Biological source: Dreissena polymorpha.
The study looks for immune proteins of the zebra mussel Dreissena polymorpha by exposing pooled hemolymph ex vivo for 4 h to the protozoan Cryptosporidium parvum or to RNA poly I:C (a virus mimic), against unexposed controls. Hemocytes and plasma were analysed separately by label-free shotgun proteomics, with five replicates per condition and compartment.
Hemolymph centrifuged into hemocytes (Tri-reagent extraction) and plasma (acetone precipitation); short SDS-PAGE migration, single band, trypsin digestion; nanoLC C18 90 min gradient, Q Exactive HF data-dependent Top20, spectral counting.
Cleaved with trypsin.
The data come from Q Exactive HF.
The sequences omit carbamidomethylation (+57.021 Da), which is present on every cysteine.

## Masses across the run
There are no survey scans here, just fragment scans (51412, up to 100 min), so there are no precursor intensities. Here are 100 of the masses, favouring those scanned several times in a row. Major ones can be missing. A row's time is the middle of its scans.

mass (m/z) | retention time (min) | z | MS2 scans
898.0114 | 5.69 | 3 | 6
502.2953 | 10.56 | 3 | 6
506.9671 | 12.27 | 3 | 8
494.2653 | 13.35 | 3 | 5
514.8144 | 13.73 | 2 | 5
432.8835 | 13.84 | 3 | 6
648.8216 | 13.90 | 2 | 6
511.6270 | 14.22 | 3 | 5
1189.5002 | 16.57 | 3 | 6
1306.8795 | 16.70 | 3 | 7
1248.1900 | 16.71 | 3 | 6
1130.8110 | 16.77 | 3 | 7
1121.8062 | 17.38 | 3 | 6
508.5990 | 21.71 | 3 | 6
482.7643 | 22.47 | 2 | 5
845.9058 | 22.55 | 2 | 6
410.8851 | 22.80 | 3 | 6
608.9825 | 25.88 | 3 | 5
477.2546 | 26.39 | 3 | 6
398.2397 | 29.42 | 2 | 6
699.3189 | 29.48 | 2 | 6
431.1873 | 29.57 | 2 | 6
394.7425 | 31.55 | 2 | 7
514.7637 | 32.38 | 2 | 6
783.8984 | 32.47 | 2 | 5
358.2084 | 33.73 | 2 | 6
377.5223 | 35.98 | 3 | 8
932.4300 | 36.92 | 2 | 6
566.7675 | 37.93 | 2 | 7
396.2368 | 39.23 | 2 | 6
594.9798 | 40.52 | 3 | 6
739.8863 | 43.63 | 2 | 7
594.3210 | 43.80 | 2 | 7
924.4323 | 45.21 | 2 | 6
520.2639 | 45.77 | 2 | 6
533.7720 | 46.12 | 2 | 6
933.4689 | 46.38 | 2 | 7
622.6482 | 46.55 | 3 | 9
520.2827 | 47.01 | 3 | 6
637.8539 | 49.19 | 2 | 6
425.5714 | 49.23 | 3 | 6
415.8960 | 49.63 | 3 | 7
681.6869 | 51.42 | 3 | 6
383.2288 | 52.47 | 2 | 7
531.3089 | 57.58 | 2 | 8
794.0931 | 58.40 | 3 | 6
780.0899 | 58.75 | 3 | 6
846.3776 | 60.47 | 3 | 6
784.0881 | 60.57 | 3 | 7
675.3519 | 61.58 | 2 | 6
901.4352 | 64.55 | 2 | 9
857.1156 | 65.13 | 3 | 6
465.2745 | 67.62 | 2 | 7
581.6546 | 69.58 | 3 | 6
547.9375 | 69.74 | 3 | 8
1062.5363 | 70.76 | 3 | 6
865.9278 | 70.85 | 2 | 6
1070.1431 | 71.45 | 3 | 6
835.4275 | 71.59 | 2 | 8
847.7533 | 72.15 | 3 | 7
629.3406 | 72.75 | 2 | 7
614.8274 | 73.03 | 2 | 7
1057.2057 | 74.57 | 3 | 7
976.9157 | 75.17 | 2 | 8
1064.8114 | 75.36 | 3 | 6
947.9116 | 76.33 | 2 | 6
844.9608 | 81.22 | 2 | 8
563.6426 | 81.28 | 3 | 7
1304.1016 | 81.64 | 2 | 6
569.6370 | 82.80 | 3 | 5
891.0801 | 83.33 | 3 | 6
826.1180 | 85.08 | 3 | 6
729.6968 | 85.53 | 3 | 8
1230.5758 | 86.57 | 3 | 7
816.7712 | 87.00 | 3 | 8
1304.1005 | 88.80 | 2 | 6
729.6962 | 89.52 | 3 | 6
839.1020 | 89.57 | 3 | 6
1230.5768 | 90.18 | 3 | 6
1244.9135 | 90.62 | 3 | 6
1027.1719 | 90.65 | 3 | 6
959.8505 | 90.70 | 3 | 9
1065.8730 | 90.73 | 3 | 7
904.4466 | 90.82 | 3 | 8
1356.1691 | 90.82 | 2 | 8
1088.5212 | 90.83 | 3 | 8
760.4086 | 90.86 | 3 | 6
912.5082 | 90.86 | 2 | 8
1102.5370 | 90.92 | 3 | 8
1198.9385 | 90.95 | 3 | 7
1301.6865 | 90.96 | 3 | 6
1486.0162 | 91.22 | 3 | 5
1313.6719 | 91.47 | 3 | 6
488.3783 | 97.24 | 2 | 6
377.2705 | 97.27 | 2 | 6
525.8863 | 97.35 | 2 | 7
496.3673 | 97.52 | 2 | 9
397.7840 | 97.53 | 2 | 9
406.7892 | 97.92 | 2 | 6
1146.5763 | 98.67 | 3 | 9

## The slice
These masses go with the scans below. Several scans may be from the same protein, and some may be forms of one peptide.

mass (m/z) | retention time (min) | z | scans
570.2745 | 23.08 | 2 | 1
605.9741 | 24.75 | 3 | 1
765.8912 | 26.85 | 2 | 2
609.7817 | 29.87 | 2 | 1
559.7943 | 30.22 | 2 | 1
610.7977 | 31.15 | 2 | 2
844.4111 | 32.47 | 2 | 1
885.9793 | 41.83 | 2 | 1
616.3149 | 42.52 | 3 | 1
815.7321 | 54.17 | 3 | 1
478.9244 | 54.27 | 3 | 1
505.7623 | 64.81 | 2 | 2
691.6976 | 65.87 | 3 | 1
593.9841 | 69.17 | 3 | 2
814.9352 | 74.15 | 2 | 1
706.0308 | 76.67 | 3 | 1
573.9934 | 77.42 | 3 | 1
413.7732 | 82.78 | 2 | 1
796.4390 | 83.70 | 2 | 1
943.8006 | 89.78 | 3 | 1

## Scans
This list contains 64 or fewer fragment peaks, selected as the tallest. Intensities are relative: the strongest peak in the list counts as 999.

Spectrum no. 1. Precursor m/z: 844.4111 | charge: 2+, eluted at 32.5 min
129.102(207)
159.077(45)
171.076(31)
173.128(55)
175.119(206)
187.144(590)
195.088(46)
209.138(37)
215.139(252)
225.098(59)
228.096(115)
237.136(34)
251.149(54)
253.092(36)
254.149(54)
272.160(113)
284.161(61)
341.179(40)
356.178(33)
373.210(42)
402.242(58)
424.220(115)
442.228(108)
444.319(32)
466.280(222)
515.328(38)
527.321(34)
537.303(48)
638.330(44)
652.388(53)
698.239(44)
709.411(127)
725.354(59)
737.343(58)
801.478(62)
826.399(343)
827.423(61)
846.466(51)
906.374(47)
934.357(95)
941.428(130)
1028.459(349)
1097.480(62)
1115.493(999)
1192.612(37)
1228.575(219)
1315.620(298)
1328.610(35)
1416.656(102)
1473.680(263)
Peptide: TLGTSISSDTSGDYKR - almost certain
Ion assignments: 1115.493 -> y_10, 187.144 -> a_2, 1028.459 -> y_9, 826.399 -> y_7, 1315.620 -> y_12, 1473.680 -> y_14, 215.139 -> b_2, 466.280 -> y_3, 1228.575 -> y_11, 175.119 -> y_1, 941.428 -> y_8, 272.160 -> b_3, 442.228 -> b_5-H2O, 1416.656 -> y_13, 1097.480 -> y_10-H2O, 725.354 -> y_6, 737.343 -> y_14++, 254.149 -> b_3-H2O, 159.077 -> int. GT, 638.330 -> y_5, 373.210 -> b_4

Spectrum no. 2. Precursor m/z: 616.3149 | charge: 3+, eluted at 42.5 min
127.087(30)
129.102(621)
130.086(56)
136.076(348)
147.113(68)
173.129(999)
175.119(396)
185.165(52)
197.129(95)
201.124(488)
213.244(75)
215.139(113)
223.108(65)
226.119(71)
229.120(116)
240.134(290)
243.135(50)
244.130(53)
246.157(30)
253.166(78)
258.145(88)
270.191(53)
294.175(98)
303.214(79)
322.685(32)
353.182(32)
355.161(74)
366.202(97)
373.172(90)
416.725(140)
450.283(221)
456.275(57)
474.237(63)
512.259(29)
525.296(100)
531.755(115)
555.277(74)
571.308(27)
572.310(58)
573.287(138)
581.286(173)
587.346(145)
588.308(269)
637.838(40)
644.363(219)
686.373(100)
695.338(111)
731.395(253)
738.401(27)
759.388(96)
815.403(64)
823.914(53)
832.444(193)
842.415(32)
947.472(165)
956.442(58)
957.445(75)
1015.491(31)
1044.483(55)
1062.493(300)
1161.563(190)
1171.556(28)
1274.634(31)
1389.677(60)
Peptide: SLEKDIVDDTSGHFKR - almost certain
Ion assignments: 173.129 -> a_2, 201.124 -> b_2, 175.119 -> y_1, 1062.493 -> y_9, 240.134 -> int. EK-H2O, 731.395 -> y_6, 450.283 -> y_3, 644.363 -> y_5, 832.444 -> y_7, 1161.563 -> y_10, 581.286 -> y_10++, 947.472 -> y_8, 587.346 -> y_4, 416.725 -> y_7++, 573.287 -> b_5, 229.120 -> int. DI, 531.755 -> y_9++, 215.139 -> int. LE-CO, 695.338 -> y_12++, 686.373 -> b_6, 294.175 -> y_4++, 366.202 -> y_6++, 759.388 -> y_13++, 373.172 -> int. EKD, 258.145 -> int. EK, 303.214 -> y_2, 555.277 -> b_5-H2O, 355.161 -> int. EKD-H2O, 474.237 -> y_8++, 1389.677 -> y_12, 1044.483 -> y_9-H2O, 244.130 -> int. KD, 823.914 -> y_14++, 243.135 -> int. LE, 322.685 -> y_5++, 1015.491 -> b_9, 1274.634 -> y_11

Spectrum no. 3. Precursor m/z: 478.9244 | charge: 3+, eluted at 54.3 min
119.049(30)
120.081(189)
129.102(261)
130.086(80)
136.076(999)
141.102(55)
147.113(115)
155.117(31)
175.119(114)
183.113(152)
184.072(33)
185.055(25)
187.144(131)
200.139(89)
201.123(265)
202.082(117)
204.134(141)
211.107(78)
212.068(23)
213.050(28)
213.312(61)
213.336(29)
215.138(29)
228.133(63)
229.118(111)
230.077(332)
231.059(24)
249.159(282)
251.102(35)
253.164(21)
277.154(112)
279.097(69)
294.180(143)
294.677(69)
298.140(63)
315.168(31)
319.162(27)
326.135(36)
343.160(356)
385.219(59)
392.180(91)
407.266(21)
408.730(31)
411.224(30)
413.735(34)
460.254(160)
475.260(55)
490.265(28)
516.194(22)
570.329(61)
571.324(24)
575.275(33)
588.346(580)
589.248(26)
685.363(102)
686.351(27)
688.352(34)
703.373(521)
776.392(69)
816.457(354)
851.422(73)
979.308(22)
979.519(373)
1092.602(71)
Peptide: INDLYIDLRDGK - almost certain
Ion assignments: 136.076 -> imm(Y), 588.346 -> y_5, 703.373 -> y_6, 979.519 -> y_8, 343.160 -> b_3, 816.457 -> y_7, 230.077 -> int. ND, 249.159 -> int. LY-CO, 201.123 -> int. DL-CO, 129.102 -> y_1-H2O, 204.134 -> y_2, 202.082 -> int. ND-CO, 147.113 -> y_1, 277.154 -> int. LY, 229.118 -> int. DL, 685.363 -> y_6-H2O, 392.180 -> int. DLY, 200.139 -> a_2, 130.086 -> y_1-NH3, 211.107 -> b_2-NH3, 1092.602 -> y_9, 294.677 -> y_5++, 228.133 -> b_2, 570.329 -> y_5-H2O, 385.219 -> int. DLR, 475.260 -> y_4, 326.135 -> b_3-NH3, 408.730 -> y_7++, 315.168 -> a_3, 490.265 -> y_8++, 686.351 -> y_6-NH3, 319.162 -> y_3, 571.324 -> y_5-NH3

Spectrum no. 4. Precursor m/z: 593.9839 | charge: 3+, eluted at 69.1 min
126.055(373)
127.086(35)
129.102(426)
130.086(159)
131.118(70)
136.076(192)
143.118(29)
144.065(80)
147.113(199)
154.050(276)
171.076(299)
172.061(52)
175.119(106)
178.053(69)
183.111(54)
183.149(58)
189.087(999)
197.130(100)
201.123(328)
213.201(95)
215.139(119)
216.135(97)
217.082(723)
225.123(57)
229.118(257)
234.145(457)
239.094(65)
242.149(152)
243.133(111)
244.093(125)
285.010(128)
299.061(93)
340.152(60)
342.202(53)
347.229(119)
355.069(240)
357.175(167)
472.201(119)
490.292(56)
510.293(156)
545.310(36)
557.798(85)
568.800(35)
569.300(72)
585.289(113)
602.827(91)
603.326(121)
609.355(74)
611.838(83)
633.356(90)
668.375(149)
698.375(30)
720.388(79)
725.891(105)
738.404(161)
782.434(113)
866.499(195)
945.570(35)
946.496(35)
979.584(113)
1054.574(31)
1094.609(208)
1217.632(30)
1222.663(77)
Peptide: SEIDLQDIKEVYLSK - almost certain
Ion assignments: 189.087 -> a_2, 217.082 -> b_2, 234.145 -> y_2, 129.102 -> y_1-H2O, 201.123 -> int. LS, 229.118 -> int. ID, 1094.609 -> y_9, 147.113 -> y_1, 866.499 -> y_7, 136.076 -> imm(Y), 357.175 -> int. DLQ, 738.404 -> y_6, 130.086 -> y_1-NH3, 510.293 -> y_4, 242.149 -> int. LQ, 668.375 -> y_11++, 244.093 -> int. QD, 603.326 -> y_10-NH3++, 347.229 -> y_3, 215.139 -> int. EI-CO, 472.201 -> int. DLQD, 979.584 -> y_8, 782.434 -> y_13++, 243.133 -> int. EI, 725.891 -> y_12++, 216.135 -> y_2-H2O, 602.827 -> y_10-H2O++, 611.838 -> y_10++, 720.388 -> y_6-H2O, 1222.663 -> y_10, 609.355 -> y_5, 225.123 -> int. EI-H2O, 490.292 -> y_8++, 183.111 -> int. LS-H2O, 342.202 -> int. IDL

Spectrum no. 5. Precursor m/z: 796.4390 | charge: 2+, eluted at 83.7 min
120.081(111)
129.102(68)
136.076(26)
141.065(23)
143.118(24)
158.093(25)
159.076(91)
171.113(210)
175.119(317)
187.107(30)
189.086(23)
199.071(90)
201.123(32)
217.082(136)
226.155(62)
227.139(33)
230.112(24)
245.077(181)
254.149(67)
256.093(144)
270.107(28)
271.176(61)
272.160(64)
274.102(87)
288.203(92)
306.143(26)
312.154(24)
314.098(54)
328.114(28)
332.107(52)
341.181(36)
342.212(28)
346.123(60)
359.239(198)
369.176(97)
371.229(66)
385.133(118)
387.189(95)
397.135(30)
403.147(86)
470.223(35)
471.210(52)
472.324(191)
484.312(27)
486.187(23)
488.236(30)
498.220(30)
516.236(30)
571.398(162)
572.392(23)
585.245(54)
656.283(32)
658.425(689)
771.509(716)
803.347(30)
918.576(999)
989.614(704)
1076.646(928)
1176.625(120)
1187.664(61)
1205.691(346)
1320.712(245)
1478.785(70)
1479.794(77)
Peptide: LGTDESAFLSVLAIR - almost certain
Ion assignments: 918.576 -> y_8, 1076.646 -> y_10, 771.509 -> y_7, 989.614 -> y_9, 658.425 -> y_6, 1205.691 -> y_11, 175.119 -> y_1, 1320.712 -> y_12, 171.113 -> b_2, 359.239 -> y_3, 472.324 -> y_4, 245.077 -> int. DE, 571.398 -> y_5, 256.093 -> int. GTD-H2O, 217.082 -> int. TD, 120.081 -> imm(F), 369.176 -> b_4-H2O, 387.189 -> b_4, 288.203 -> y_2, 159.076 -> int. GT, 199.071 -> int. TD-H2O, 274.102 -> int. GTD, 403.147 -> int. GTDE, 1479.794 -> y_14 isotope, 1478.785 -> y_14, 254.149 -> b_3-H2O, 371.229 -> int. SVLA, 272.160 -> b_3, 271.176 -> y_2-NH3, 346.123 -> int. TDE, 314.098 -> int. DES-H2O, 332.107 -> int. DES, 656.283 -> b_7-H2O, 201.123 -> int. LS, 187.107 -> int. SV, 498.220 -> b_5-H2O, 328.114 -> int. TDE-H2O, 342.212 -> y_3-NH3, 306.143 -> int. SAF, 158.093 -> y_1-NH3, 143.118 -> a_2, 141.065 -> int. GT-H2O, 189.086 -> int. TD-CO

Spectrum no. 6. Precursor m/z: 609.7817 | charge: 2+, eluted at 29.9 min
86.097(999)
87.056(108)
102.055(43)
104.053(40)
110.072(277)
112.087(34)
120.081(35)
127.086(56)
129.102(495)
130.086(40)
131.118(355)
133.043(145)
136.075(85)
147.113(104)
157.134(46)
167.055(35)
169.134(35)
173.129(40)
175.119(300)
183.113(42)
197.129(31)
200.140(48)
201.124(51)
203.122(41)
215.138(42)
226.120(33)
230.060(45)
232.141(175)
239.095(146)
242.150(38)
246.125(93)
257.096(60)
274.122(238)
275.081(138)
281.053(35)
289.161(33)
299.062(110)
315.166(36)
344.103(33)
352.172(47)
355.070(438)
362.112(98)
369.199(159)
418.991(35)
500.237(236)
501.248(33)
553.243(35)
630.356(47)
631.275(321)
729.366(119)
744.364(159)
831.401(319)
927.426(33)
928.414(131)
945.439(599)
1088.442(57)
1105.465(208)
Peptide: ICNSLMMHGR - almost certain
Ion assignments: 86.097 -> imm(L/I), 945.439 -> y_8, 631.275 -> y_5, 831.401 -> y_7, 175.119 -> y_1, 110.072 -> imm(H), 274.122 -> b_2, 500.237 -> y_4, 1105.465 -> y_9, 232.141 -> y_2, 369.199 -> y_3, 744.364 -> y_6, 133.043 -> imm(C(cam)), 275.081 -> int. CN, 928.414 -> y_8-NH3, 87.056 -> imm(N), 362.112 -> int. CNS, 246.125 -> a_2, 1088.442 -> y_9-NH3, 201.124 -> int. SL, 352.172 -> y_3-NH3, 183.113 -> int. SL-H2O, 173.129 -> int. SL-CO, 104.053 -> imm(M), 315.166 -> int. NSL, 553.243 -> y_9++, 112.087 -> imm(R-NH3), 344.103 -> int. CNS-H2O, 927.426 -> y_8-H2O

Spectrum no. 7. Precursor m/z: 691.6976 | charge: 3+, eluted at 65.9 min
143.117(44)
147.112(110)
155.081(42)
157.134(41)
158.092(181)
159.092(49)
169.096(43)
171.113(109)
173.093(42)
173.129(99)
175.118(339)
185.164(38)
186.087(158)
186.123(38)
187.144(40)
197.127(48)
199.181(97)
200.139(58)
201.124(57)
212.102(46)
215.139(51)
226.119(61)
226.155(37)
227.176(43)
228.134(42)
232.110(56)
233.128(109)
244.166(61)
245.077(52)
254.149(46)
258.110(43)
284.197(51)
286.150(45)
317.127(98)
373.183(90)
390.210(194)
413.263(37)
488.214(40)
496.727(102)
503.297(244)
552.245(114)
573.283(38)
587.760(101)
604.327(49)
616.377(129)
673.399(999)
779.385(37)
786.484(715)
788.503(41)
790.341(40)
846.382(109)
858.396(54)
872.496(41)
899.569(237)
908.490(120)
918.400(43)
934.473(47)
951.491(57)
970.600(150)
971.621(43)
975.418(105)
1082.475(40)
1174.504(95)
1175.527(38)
Peptide: NAMKGAGTDEQAIIGIISQR - almost certain
Ion assignments: 673.399 -> y_6, 786.484 -> y_7, 175.118 -> y_1, 503.297 -> y_4, 899.569 -> y_8, 390.210 -> y_3, 158.092 -> a_2, 186.087 -> b_2, 970.600 -> y_9, 616.377 -> y_5, 552.245 -> b_11++, 171.113 -> int. IG, 846.382 -> b_9, 975.418 -> b_10, 587.760 -> b_12++, 173.129 -> int. IS-CO, 317.127 -> b_3, 199.181 -> int. II-CO, 1174.504 -> b_12, 373.183 -> y_3-NH3, 201.124 -> int. IS, 245.077 -> int. DE, 284.197 -> int. IIG, 286.150 -> y_2-NH3, 143.117 -> int. IG-CO, 258.110 -> int. EQ, 227.176 -> int. II, 488.214 -> b_10++, 186.123 -> int. KG, 573.283 -> b_6

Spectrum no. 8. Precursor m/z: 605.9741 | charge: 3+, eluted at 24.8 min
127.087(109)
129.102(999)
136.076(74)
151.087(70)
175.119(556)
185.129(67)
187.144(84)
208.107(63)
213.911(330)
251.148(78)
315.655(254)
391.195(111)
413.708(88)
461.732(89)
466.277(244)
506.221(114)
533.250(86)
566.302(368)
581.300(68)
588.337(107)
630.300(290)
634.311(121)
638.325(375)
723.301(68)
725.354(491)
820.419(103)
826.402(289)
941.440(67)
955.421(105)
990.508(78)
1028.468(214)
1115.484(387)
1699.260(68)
Relative to scan 1, the neutral mass is about 128.09 Da heavier. Recurring here: scan 1's y_1, y_3, y_5, y_6, y_7, y_8, y_9 and y_10.
Peptide: KTLGTSISSDTSGDYKR - almost certain
Ion assignments: 175.119 -> y_1, 725.354 -> y_6, 1115.484 -> y_10, 638.325 -> y_5, 826.402 -> y_7, 466.277 -> y_3, 1028.468 -> y_9, 506.221 -> y_9-NH3++, 588.337 -> b_6, 413.708 -> y_7++, 990.508 -> b_10, 136.076 -> imm(Y), 581.300 -> y_4, 941.440 -> y_8

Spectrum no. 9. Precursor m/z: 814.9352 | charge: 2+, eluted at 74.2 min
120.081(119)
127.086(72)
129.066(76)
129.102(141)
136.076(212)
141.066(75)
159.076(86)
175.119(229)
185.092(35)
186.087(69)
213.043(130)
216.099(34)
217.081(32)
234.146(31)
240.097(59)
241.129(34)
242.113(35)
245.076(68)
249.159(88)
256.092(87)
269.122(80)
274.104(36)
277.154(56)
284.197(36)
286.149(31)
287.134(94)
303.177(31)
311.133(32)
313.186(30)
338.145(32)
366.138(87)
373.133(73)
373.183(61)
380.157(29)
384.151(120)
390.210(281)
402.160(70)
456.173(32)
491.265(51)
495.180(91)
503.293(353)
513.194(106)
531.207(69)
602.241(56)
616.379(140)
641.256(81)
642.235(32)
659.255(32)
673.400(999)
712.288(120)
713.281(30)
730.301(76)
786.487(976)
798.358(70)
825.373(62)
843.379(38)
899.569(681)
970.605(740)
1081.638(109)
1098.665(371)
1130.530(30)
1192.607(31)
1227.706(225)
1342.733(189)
Compared with scan 7, the neutral mass is about 444.22 Da lighter. Recurring here: scan 7's y_1, y_3, y_4, y_5, y_6, y_7, y_8 and y_9. Moved by the same mass: scan 7's b_6 to 129.066 (b_2 here), b_9 to 402.160 (b_5 here), b_10 to 531.207 (b_6 here), b_12 to 730.301 (b_8 here).
Peptide: GAGTDEQAIIGIISQR - almost certain
Ion assignments: 673.400 -> y_6, 786.487 -> y_7, 970.605 -> y_9, 899.569 -> y_8, 1098.665 -> y_10, 503.293 -> y_4, 390.210 -> y_3, 175.119 -> y_1, 1227.706 -> y_11, 1342.733 -> y_12, 616.379 -> y_5, 712.288 -> b_8-H2O, 384.151 -> b_5-H2O, 1081.638 -> y_10-NH3, 513.194 -> b_6-H2O, 287.134 -> b_4, 256.092 -> int. GTD-H2O, 159.076 -> int. GT, 641.256 -> b_7-H2O, 269.122 -> b_4-H2O, 129.066 -> b_2, 730.301 -> b_8, 141.066 -> int. GT-H2O, 373.133 -> int. DEQ, 402.160 -> b_5, 531.207 -> b_6, 186.087 -> b_3, 245.076 -> int. DE, 825.373 -> b_9-H2O, 373.183 -> y_3-NH3, 843.379 -> b_9, 274.104 -> int. GTD, 284.197 -> int. IIG, 216.099 -> int. SQ, 642.235 -> b_7-NH3, 217.081 -> int. TD, 303.177 -> y_2, 286.149 -> y_2-NH3, 713.281 -> b_8-NH3, 313.186 -> int. QAI

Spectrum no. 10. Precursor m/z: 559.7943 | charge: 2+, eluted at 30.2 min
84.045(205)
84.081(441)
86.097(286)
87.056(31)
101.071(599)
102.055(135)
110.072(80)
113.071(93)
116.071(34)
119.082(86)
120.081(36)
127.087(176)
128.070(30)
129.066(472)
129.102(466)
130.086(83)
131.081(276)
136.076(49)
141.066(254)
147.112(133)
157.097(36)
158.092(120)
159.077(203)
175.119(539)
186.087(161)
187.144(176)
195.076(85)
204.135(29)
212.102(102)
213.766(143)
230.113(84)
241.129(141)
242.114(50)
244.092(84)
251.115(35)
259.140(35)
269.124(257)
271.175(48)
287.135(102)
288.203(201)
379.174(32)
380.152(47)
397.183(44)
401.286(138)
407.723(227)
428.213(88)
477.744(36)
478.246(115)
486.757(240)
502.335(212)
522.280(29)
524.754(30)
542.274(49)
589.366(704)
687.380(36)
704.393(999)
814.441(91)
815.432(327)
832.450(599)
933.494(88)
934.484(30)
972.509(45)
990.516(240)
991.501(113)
Peptide: GAGTQDSTLIR - almost certain
Ion assignments: 704.393 -> y_6, 589.366 -> y_5, 101.071 -> a_2, 832.450 -> y_7, 175.119 -> y_1, 129.066 -> b_2, 815.432 -> y_7-NH3, 86.097 -> imm(L/I), 131.081 -> int. GT-CO, 269.124 -> b_4-H2O, 141.066 -> int. GT-H2O, 990.516 -> y_9, 486.757 -> y_9-H2O++, 407.723 -> y_7-H2O++, 502.335 -> y_4, 84.045 -> imm(Q-NH3), 159.077 -> int. GT, 288.203 -> y_2, 186.087 -> b_3, 401.286 -> y_3, 158.092 -> a_3, 212.102 -> int. TQ-H2O, 287.135 -> b_4, 814.441 -> y_7-H2O, 933.494 -> y_8, 230.113 -> int. TQ, 244.092 -> int. QD, 271.175 -> y_2-NH3, 972.509 -> y_9-H2O, 397.183 -> b_5-H2O, 259.140 -> a_4, 522.280 -> y_10-H2O++

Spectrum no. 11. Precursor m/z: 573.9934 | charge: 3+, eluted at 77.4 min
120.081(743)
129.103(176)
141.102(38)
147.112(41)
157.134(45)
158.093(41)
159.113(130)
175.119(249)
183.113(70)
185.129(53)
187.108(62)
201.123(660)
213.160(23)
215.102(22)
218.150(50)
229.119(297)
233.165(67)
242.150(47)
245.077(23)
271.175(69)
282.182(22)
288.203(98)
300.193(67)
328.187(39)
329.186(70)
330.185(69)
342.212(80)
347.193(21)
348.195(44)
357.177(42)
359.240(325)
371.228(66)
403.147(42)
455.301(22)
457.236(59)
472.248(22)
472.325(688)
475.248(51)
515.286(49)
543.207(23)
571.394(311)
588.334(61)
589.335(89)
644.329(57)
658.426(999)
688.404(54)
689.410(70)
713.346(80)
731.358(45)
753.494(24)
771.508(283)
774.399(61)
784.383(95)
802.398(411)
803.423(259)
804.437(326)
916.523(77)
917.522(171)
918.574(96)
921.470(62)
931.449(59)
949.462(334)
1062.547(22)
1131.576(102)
Compared with scan 5, the neutral mass is about 128.09 Da heavier. Shared peaks include that scan's y_1, y_2, y_3, y_4, y_5, y_6, y_7 and y_8. Shifted by that mass: scan 5's b_4 to 515.286 (b_5 here).
Peptide: KLGTDESAFLSVLAIR - almost certain
Ion assignments: 658.426 -> y_6, 120.081 -> imm(F), 472.325 -> y_4, 201.123 -> int. LS, 802.398 -> b_8, 949.462 -> b_9, 359.240 -> y_3, 571.394 -> y_5, 771.508 -> y_7, 175.119 -> y_1, 159.113 -> int. SV-CO, 1131.576 -> b_11-H2O, 288.203 -> y_2, 918.574 -> y_8, 784.383 -> b_8-H2O, 713.346 -> b_7-H2O, 342.212 -> y_3-NH3, 183.113 -> int. LS-H2O, 271.175 -> y_2-NH3, 300.193 -> int. LSV, 371.228 -> int. SVLA, 187.108 -> int. SV, 921.470 -> a_9, 774.399 -> a_8, 931.449 -> b_9-H2O, 644.329 -> b_6, 185.129 -> int. LA, 515.286 -> b_5, 157.134 -> int. LA-CO, 731.358 -> b_7, 348.195 -> int. FLS, 403.147 -> int. GTDE, 357.177 -> b_7-H2O++, 158.093 -> y_1-NH3, 141.102 -> b_3-H2O++, 753.494 -> y_7-H2O, 213.160 -> int. VL, 245.077 -> int. DE, 282.182 -> b_3-NH3, 455.301 -> y_4-NH3, 1062.547 -> b_10

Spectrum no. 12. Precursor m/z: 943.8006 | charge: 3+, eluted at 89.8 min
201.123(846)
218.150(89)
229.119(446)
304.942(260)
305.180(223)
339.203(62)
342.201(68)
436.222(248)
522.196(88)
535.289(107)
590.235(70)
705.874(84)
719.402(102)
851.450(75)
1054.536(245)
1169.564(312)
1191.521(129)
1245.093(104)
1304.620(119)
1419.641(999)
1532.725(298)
Peptide: DILSSIDREMSGDLKDGFMALVMSAK - highly likely
Ion assignments: 1419.641 -> b_13, 201.123 -> a_2, 229.119 -> b_2, 1169.564 -> y_11, 1532.725 -> b_14, 436.222 -> y_4, 1054.536 -> y_10, 305.180 -> y_3, 1304.620 -> b_12, 535.289 -> y_5, 719.402 -> y_7, 218.150 -> y_2, 705.874 -> y_13++, 342.201 -> b_3

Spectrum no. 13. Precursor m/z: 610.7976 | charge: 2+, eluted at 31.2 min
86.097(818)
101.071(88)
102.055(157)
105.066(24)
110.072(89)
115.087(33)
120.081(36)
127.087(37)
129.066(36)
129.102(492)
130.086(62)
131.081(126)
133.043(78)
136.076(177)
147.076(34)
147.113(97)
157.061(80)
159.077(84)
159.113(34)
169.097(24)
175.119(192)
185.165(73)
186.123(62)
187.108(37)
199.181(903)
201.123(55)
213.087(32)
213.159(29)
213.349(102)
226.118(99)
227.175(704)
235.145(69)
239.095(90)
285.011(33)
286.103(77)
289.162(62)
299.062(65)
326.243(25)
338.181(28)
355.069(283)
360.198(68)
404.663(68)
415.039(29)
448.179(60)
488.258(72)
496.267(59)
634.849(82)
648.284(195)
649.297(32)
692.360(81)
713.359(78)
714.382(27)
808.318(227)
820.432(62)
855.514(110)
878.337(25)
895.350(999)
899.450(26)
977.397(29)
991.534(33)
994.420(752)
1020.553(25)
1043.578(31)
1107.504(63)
Peptide: LLVSCCQANR - almost certain
Ion assignments: 895.350 -> y_7, 199.181 -> a_2, 86.097 -> imm(L/I), 994.420 -> y_8, 227.175 -> b_2, 808.318 -> y_6, 648.284 -> y_5, 175.119 -> y_1, 101.071 -> imm(Q), 133.043 -> imm(C(cam)), 185.165 -> int. LV-CO, 488.258 -> y_4, 404.663 -> y_6++, 360.198 -> y_3, 1107.504 -> y_9, 289.162 -> y_2, 448.179 -> y_7++, 187.108 -> int. VS, 159.113 -> int. VS-CO, 977.397 -> y_8-NH3, 213.159 -> int. LV, 326.243 -> b_3, 169.097 -> int. VS-H2O

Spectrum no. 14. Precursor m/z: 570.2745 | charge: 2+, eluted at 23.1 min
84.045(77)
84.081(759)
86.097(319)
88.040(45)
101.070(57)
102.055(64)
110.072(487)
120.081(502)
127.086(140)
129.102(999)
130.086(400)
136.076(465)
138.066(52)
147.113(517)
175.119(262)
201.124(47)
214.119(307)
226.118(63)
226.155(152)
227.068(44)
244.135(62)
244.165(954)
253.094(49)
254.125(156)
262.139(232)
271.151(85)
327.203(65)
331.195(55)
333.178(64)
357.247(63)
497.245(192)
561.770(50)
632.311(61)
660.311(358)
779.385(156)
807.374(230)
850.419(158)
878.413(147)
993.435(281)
Peptide: NRPEYFADK - highly likely
Ion assignments: 129.102 -> y_1-H2O, 84.081 -> imm(K-NH3), 147.113 -> y_1, 120.081 -> imm(F), 136.076 -> imm(Y), 130.086 -> y_1-NH3, 660.311 -> b_5, 993.435 -> b_8, 262.139 -> y_2, 807.374 -> b_6, 497.245 -> b_4, 850.419 -> a_7, 779.385 -> a_6, 254.125 -> b_2-NH3, 878.413 -> b_7, 271.151 -> b_2, 84.045 -> imm(E-H2O), 102.055 -> imm(E), 333.178 -> y_3, 632.311 -> a_5, 561.770 -> precursor-NH3++, 88.040 -> imm(D)

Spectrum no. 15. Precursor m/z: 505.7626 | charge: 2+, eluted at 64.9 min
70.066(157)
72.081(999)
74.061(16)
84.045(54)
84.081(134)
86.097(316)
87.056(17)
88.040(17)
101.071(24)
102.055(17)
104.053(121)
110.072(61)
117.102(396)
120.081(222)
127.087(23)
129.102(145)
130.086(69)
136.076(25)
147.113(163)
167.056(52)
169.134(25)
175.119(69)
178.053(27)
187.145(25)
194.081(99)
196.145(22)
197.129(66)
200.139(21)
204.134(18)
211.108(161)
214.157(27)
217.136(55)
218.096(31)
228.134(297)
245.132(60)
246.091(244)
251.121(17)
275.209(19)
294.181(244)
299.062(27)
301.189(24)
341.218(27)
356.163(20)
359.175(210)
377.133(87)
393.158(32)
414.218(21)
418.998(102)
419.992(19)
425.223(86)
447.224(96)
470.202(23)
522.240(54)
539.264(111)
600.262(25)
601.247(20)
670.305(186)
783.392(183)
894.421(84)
Peptide: VQIMNMFK - almost certain
Ion assignments: 72.081 -> imm(V), 86.097 -> imm(L/I), 228.134 -> b_2, 294.181 -> y_2, 246.091 -> int. MN, 120.081 -> imm(F), 359.175 -> int. IMN, 670.305 -> y_5, 783.392 -> y_6, 147.113 -> y_1, 211.108 -> b_2-NH3, 129.102 -> y_1-H2O, 84.081 -> imm(K-NH3), 104.053 -> imm(M), 539.264 -> y_4, 377.133 -> int. MNM, 425.223 -> y_3, 894.421 -> y_7-NH3, 130.086 -> y_1-NH3, 245.132 -> int. IM, 217.136 -> int. IM-CO, 522.240 -> y_4-NH3, 84.045 -> imm(Q-NH3), 393.158 -> int. NMF, 218.096 -> int. MN-CO, 341.218 -> b_3, 101.071 -> imm(Q), 200.139 -> a_2, 87.056 -> imm(N)

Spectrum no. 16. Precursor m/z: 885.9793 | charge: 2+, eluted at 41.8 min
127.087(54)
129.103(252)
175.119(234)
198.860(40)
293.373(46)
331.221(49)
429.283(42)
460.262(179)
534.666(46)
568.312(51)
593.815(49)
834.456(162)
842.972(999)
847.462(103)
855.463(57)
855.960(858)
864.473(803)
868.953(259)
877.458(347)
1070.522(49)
Peptide: no confident match

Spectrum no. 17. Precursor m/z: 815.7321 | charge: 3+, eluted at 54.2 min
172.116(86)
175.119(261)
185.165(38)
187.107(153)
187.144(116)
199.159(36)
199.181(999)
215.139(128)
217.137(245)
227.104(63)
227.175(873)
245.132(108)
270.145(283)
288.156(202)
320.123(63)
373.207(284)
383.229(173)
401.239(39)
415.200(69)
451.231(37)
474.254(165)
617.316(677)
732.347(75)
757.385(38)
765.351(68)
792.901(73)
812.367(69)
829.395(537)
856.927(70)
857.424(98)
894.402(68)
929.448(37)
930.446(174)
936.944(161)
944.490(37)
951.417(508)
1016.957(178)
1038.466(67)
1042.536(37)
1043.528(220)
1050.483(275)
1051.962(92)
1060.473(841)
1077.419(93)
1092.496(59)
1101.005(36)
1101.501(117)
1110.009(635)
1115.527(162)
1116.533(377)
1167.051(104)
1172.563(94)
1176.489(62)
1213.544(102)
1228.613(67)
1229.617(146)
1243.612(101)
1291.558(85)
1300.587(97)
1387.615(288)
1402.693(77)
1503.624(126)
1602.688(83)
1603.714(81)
Relative to scan 13, the neutral mass is about 1224.59 Da heavier. The peaks in common include scan 13's b_2 and y_1. Shifted by that mass, divided by the ion's charge: scan 13's y_6++ to 1016.957 (y_16++ here), y_7++ to 1060.473 (y_17++ here).
Peptide: LLVSCCQANRAELTPDQWQR - almost certain
Ion assignments: 199.181 -> a_2, 227.175 -> b_2, 1060.473 -> y_17++, 617.316 -> y_4, 1110.009 -> y_18++, 829.395 -> y_6, 175.119 -> y_1, 1043.528 -> y_8, 1016.957 -> y_16++, 930.446 -> y_7, 936.944 -> y_15++, 187.107 -> int. VS, 215.139 -> int. LT, 1101.501 -> y_18-NH3++, 187.144 -> int. LT-CO, 245.132 -> y_3++, 1243.612 -> y_10, 857.424 -> b_15++, 1172.563 -> y_9, 1051.962 -> y_17-NH3++, 732.347 -> y_5, 792.901 -> y_13++, 856.927 -> y_14++, 415.200 -> y_6++, 812.367 -> y_6-NH3, 757.385 -> y_12++, 1101.005 -> y_18-H2O++

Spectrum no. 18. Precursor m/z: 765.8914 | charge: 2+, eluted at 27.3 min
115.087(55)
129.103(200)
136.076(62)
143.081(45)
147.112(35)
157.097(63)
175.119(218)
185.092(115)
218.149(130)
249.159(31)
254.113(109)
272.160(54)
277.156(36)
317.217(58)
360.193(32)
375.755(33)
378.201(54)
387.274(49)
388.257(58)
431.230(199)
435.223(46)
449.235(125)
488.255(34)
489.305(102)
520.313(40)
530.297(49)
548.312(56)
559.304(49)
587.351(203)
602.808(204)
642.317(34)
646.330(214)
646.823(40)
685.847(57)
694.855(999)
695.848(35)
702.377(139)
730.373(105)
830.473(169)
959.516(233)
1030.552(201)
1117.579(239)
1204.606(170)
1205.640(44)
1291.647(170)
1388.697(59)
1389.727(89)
Peptide: AAPSSSAEKDAEVIR - almost certain
Ion assignments: 694.855 -> y_13++, 1117.579 -> y_10, 959.516 -> y_8, 175.119 -> y_1, 646.330 -> y_12++, 602.808 -> y_11++, 587.351 -> y_5, 1030.552 -> y_9, 1204.606 -> y_11, 1291.647 -> y_12, 830.473 -> y_7, 702.377 -> y_6, 185.092 -> int. PS, 730.373 -> y_14++, 157.097 -> int. PS-CO, 1388.697 -> y_13, 685.847 -> y_13-H2O++, 115.087 -> a_2, 387.274 -> y_3, 143.081 -> b_2

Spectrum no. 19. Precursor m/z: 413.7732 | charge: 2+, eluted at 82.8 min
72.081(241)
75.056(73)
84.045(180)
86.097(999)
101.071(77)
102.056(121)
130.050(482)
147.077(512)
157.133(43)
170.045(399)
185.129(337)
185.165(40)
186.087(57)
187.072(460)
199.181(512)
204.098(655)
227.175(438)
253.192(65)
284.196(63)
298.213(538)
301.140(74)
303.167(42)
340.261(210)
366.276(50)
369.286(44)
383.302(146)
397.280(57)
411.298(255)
Peptide: LLLALVGQ - almost certain
Ion assignments: 86.097 -> imm(L/I), 204.098 -> y_2, 298.213 -> int. LLA, 147.077 -> y_1, 199.181 -> a_2, 130.050 -> y_1-NH3, 187.072 -> y_2-NH3, 227.175 -> b_2, 185.129 -> int. LA, 411.298 -> b_4, 72.081 -> imm(V), 340.261 -> b_3, 84.045 -> imm(Q-NH3), 383.302 -> a_4, 101.071 -> imm(Q), 284.196 -> int. ALV, 186.087 -> y_2-H2O, 397.280 -> int. LALV, 157.133 -> int. LA-CO, 303.167 -> y_3

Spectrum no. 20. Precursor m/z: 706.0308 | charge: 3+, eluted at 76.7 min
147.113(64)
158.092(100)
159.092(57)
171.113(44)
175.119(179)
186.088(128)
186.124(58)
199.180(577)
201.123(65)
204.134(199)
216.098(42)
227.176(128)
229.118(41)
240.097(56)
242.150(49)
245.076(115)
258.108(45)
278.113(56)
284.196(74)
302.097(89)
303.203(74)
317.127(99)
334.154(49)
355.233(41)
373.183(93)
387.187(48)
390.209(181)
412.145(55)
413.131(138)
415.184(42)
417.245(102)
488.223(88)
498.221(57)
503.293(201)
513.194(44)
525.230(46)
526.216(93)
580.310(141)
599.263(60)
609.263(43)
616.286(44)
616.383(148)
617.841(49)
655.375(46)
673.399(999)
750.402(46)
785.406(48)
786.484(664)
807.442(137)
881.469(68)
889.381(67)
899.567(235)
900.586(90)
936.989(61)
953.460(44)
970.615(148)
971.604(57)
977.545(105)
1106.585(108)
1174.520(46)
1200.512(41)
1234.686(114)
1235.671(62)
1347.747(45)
Against scan 7, the neutral mass is about 43.00 Da heavier. Shared peaks include that scan's b_3, y_1, y_3, y_4, y_5, y_6, y_7 and y_8. Moved by the same mass, divided by the ion's charge: scan 7's b_6 to 616.286, b_9 to 889.381, b_12++ to 609.263.
Peptide: NAMK(carb)GAGTDEQAIIGIISQR - highly likely
Ion assignments: 673.399 -> y_6, 786.484 -> y_7, 199.180 -> int. II-CO, 899.567 -> y_8, 503.293 -> y_4, 390.209 -> y_3, 175.119 -> y_1, 616.383 -> y_5, 186.088 -> b_2, 227.176 -> int. II, 245.076 -> int. DE, 158.092 -> a_2, 317.127 -> b_3, 373.183 -> y_3-NH3, 488.223 -> b_4, 284.196 -> int. IIG, 889.381 -> b_9, 201.123 -> int. IS, 599.263 -> b_6-NH3, 240.097 -> int. EQ-H2O, 258.108 -> int. EQ, 171.113 -> int. IG, 616.286 -> b_6, 609.263 -> b_12++, 216.098 -> int. SQ, 355.233 -> int. AIIG

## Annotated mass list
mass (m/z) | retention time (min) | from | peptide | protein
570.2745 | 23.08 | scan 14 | NRPEYFADK | Annexin (A0A9D4RP24)
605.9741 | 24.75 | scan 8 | KTLGTSISSDTSGDYKR | Annexin (A0A9D4RP24)
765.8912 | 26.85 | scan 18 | AAPSSSAEKDAEVIR | Annexin (A0A9D4RP24)
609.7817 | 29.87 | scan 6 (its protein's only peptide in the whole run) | ICNSLMMHGR | Small ribosomal subunit protein uS7 domain-containing protein (A0A9D4F8X7) (rests on one peptide)
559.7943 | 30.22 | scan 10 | GAGTQDSTLIR | Annexin (A0A9D4RP24)
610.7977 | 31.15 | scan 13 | LLVSCCQANR | Annexin (A0A9D4RP24)
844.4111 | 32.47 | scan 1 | TLGTSISSDTSGDYKR | Annexin (A0A9D4RP24)
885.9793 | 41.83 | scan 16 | not assigned | -
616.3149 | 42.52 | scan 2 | SLEKDIVDDTSGHFKR | Annexin (A0A9D4RP24)
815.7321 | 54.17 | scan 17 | LLVSCCQANRAELTPDQWQR | Annexin (A0A9D4RP24)
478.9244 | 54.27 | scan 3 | INDLYIDLRDGK | Calponin-homology (CH) domain-containing protein (A0A9D4LE94)
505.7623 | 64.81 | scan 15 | VQIMNMFK | Annexin (A0A9D4RP24)
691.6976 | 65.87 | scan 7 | NAMKGAGTDEQAIIGIISQR | Annexin (A0A9D4RP24)
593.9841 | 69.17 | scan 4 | SEIDLQDIKEVYLSK | Annexin (A0A9D4RP24)
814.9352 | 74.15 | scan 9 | GAGTDEQAIIGIISQR | Annexin (A0A9D4RP24)
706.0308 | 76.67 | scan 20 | NAMK(carb)GAGTDEQAIIGIISQR | Annexin (A0A9D4RP24)
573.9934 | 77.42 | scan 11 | KLGTDESAFLSVLAIR | Annexin (A0A9D4RP24)
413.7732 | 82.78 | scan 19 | LLLALVGQ | Annexin (A0A9D4RP24)
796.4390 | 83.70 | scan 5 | LGTDESAFLSVLAIR | Annexin (A0A9D4RP24)
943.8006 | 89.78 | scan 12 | DILSSIDREMSGDLKDGFMALVMSAK | Annexin (A0A9D4RP24)

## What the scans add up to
- Scans 1, 2, 4, 5, 7, 8, 9, 10, 11, 12, 13, 14, 15, 17, 18, 19 and 20: 16 peptides of Annexin (DPMN_036687, A0A9D4RP24). These scans cover residues 10-44, 50-57, 135-170, 199-214, 233-267, 274-284, 290-304 and 307-331 of its 331 residues.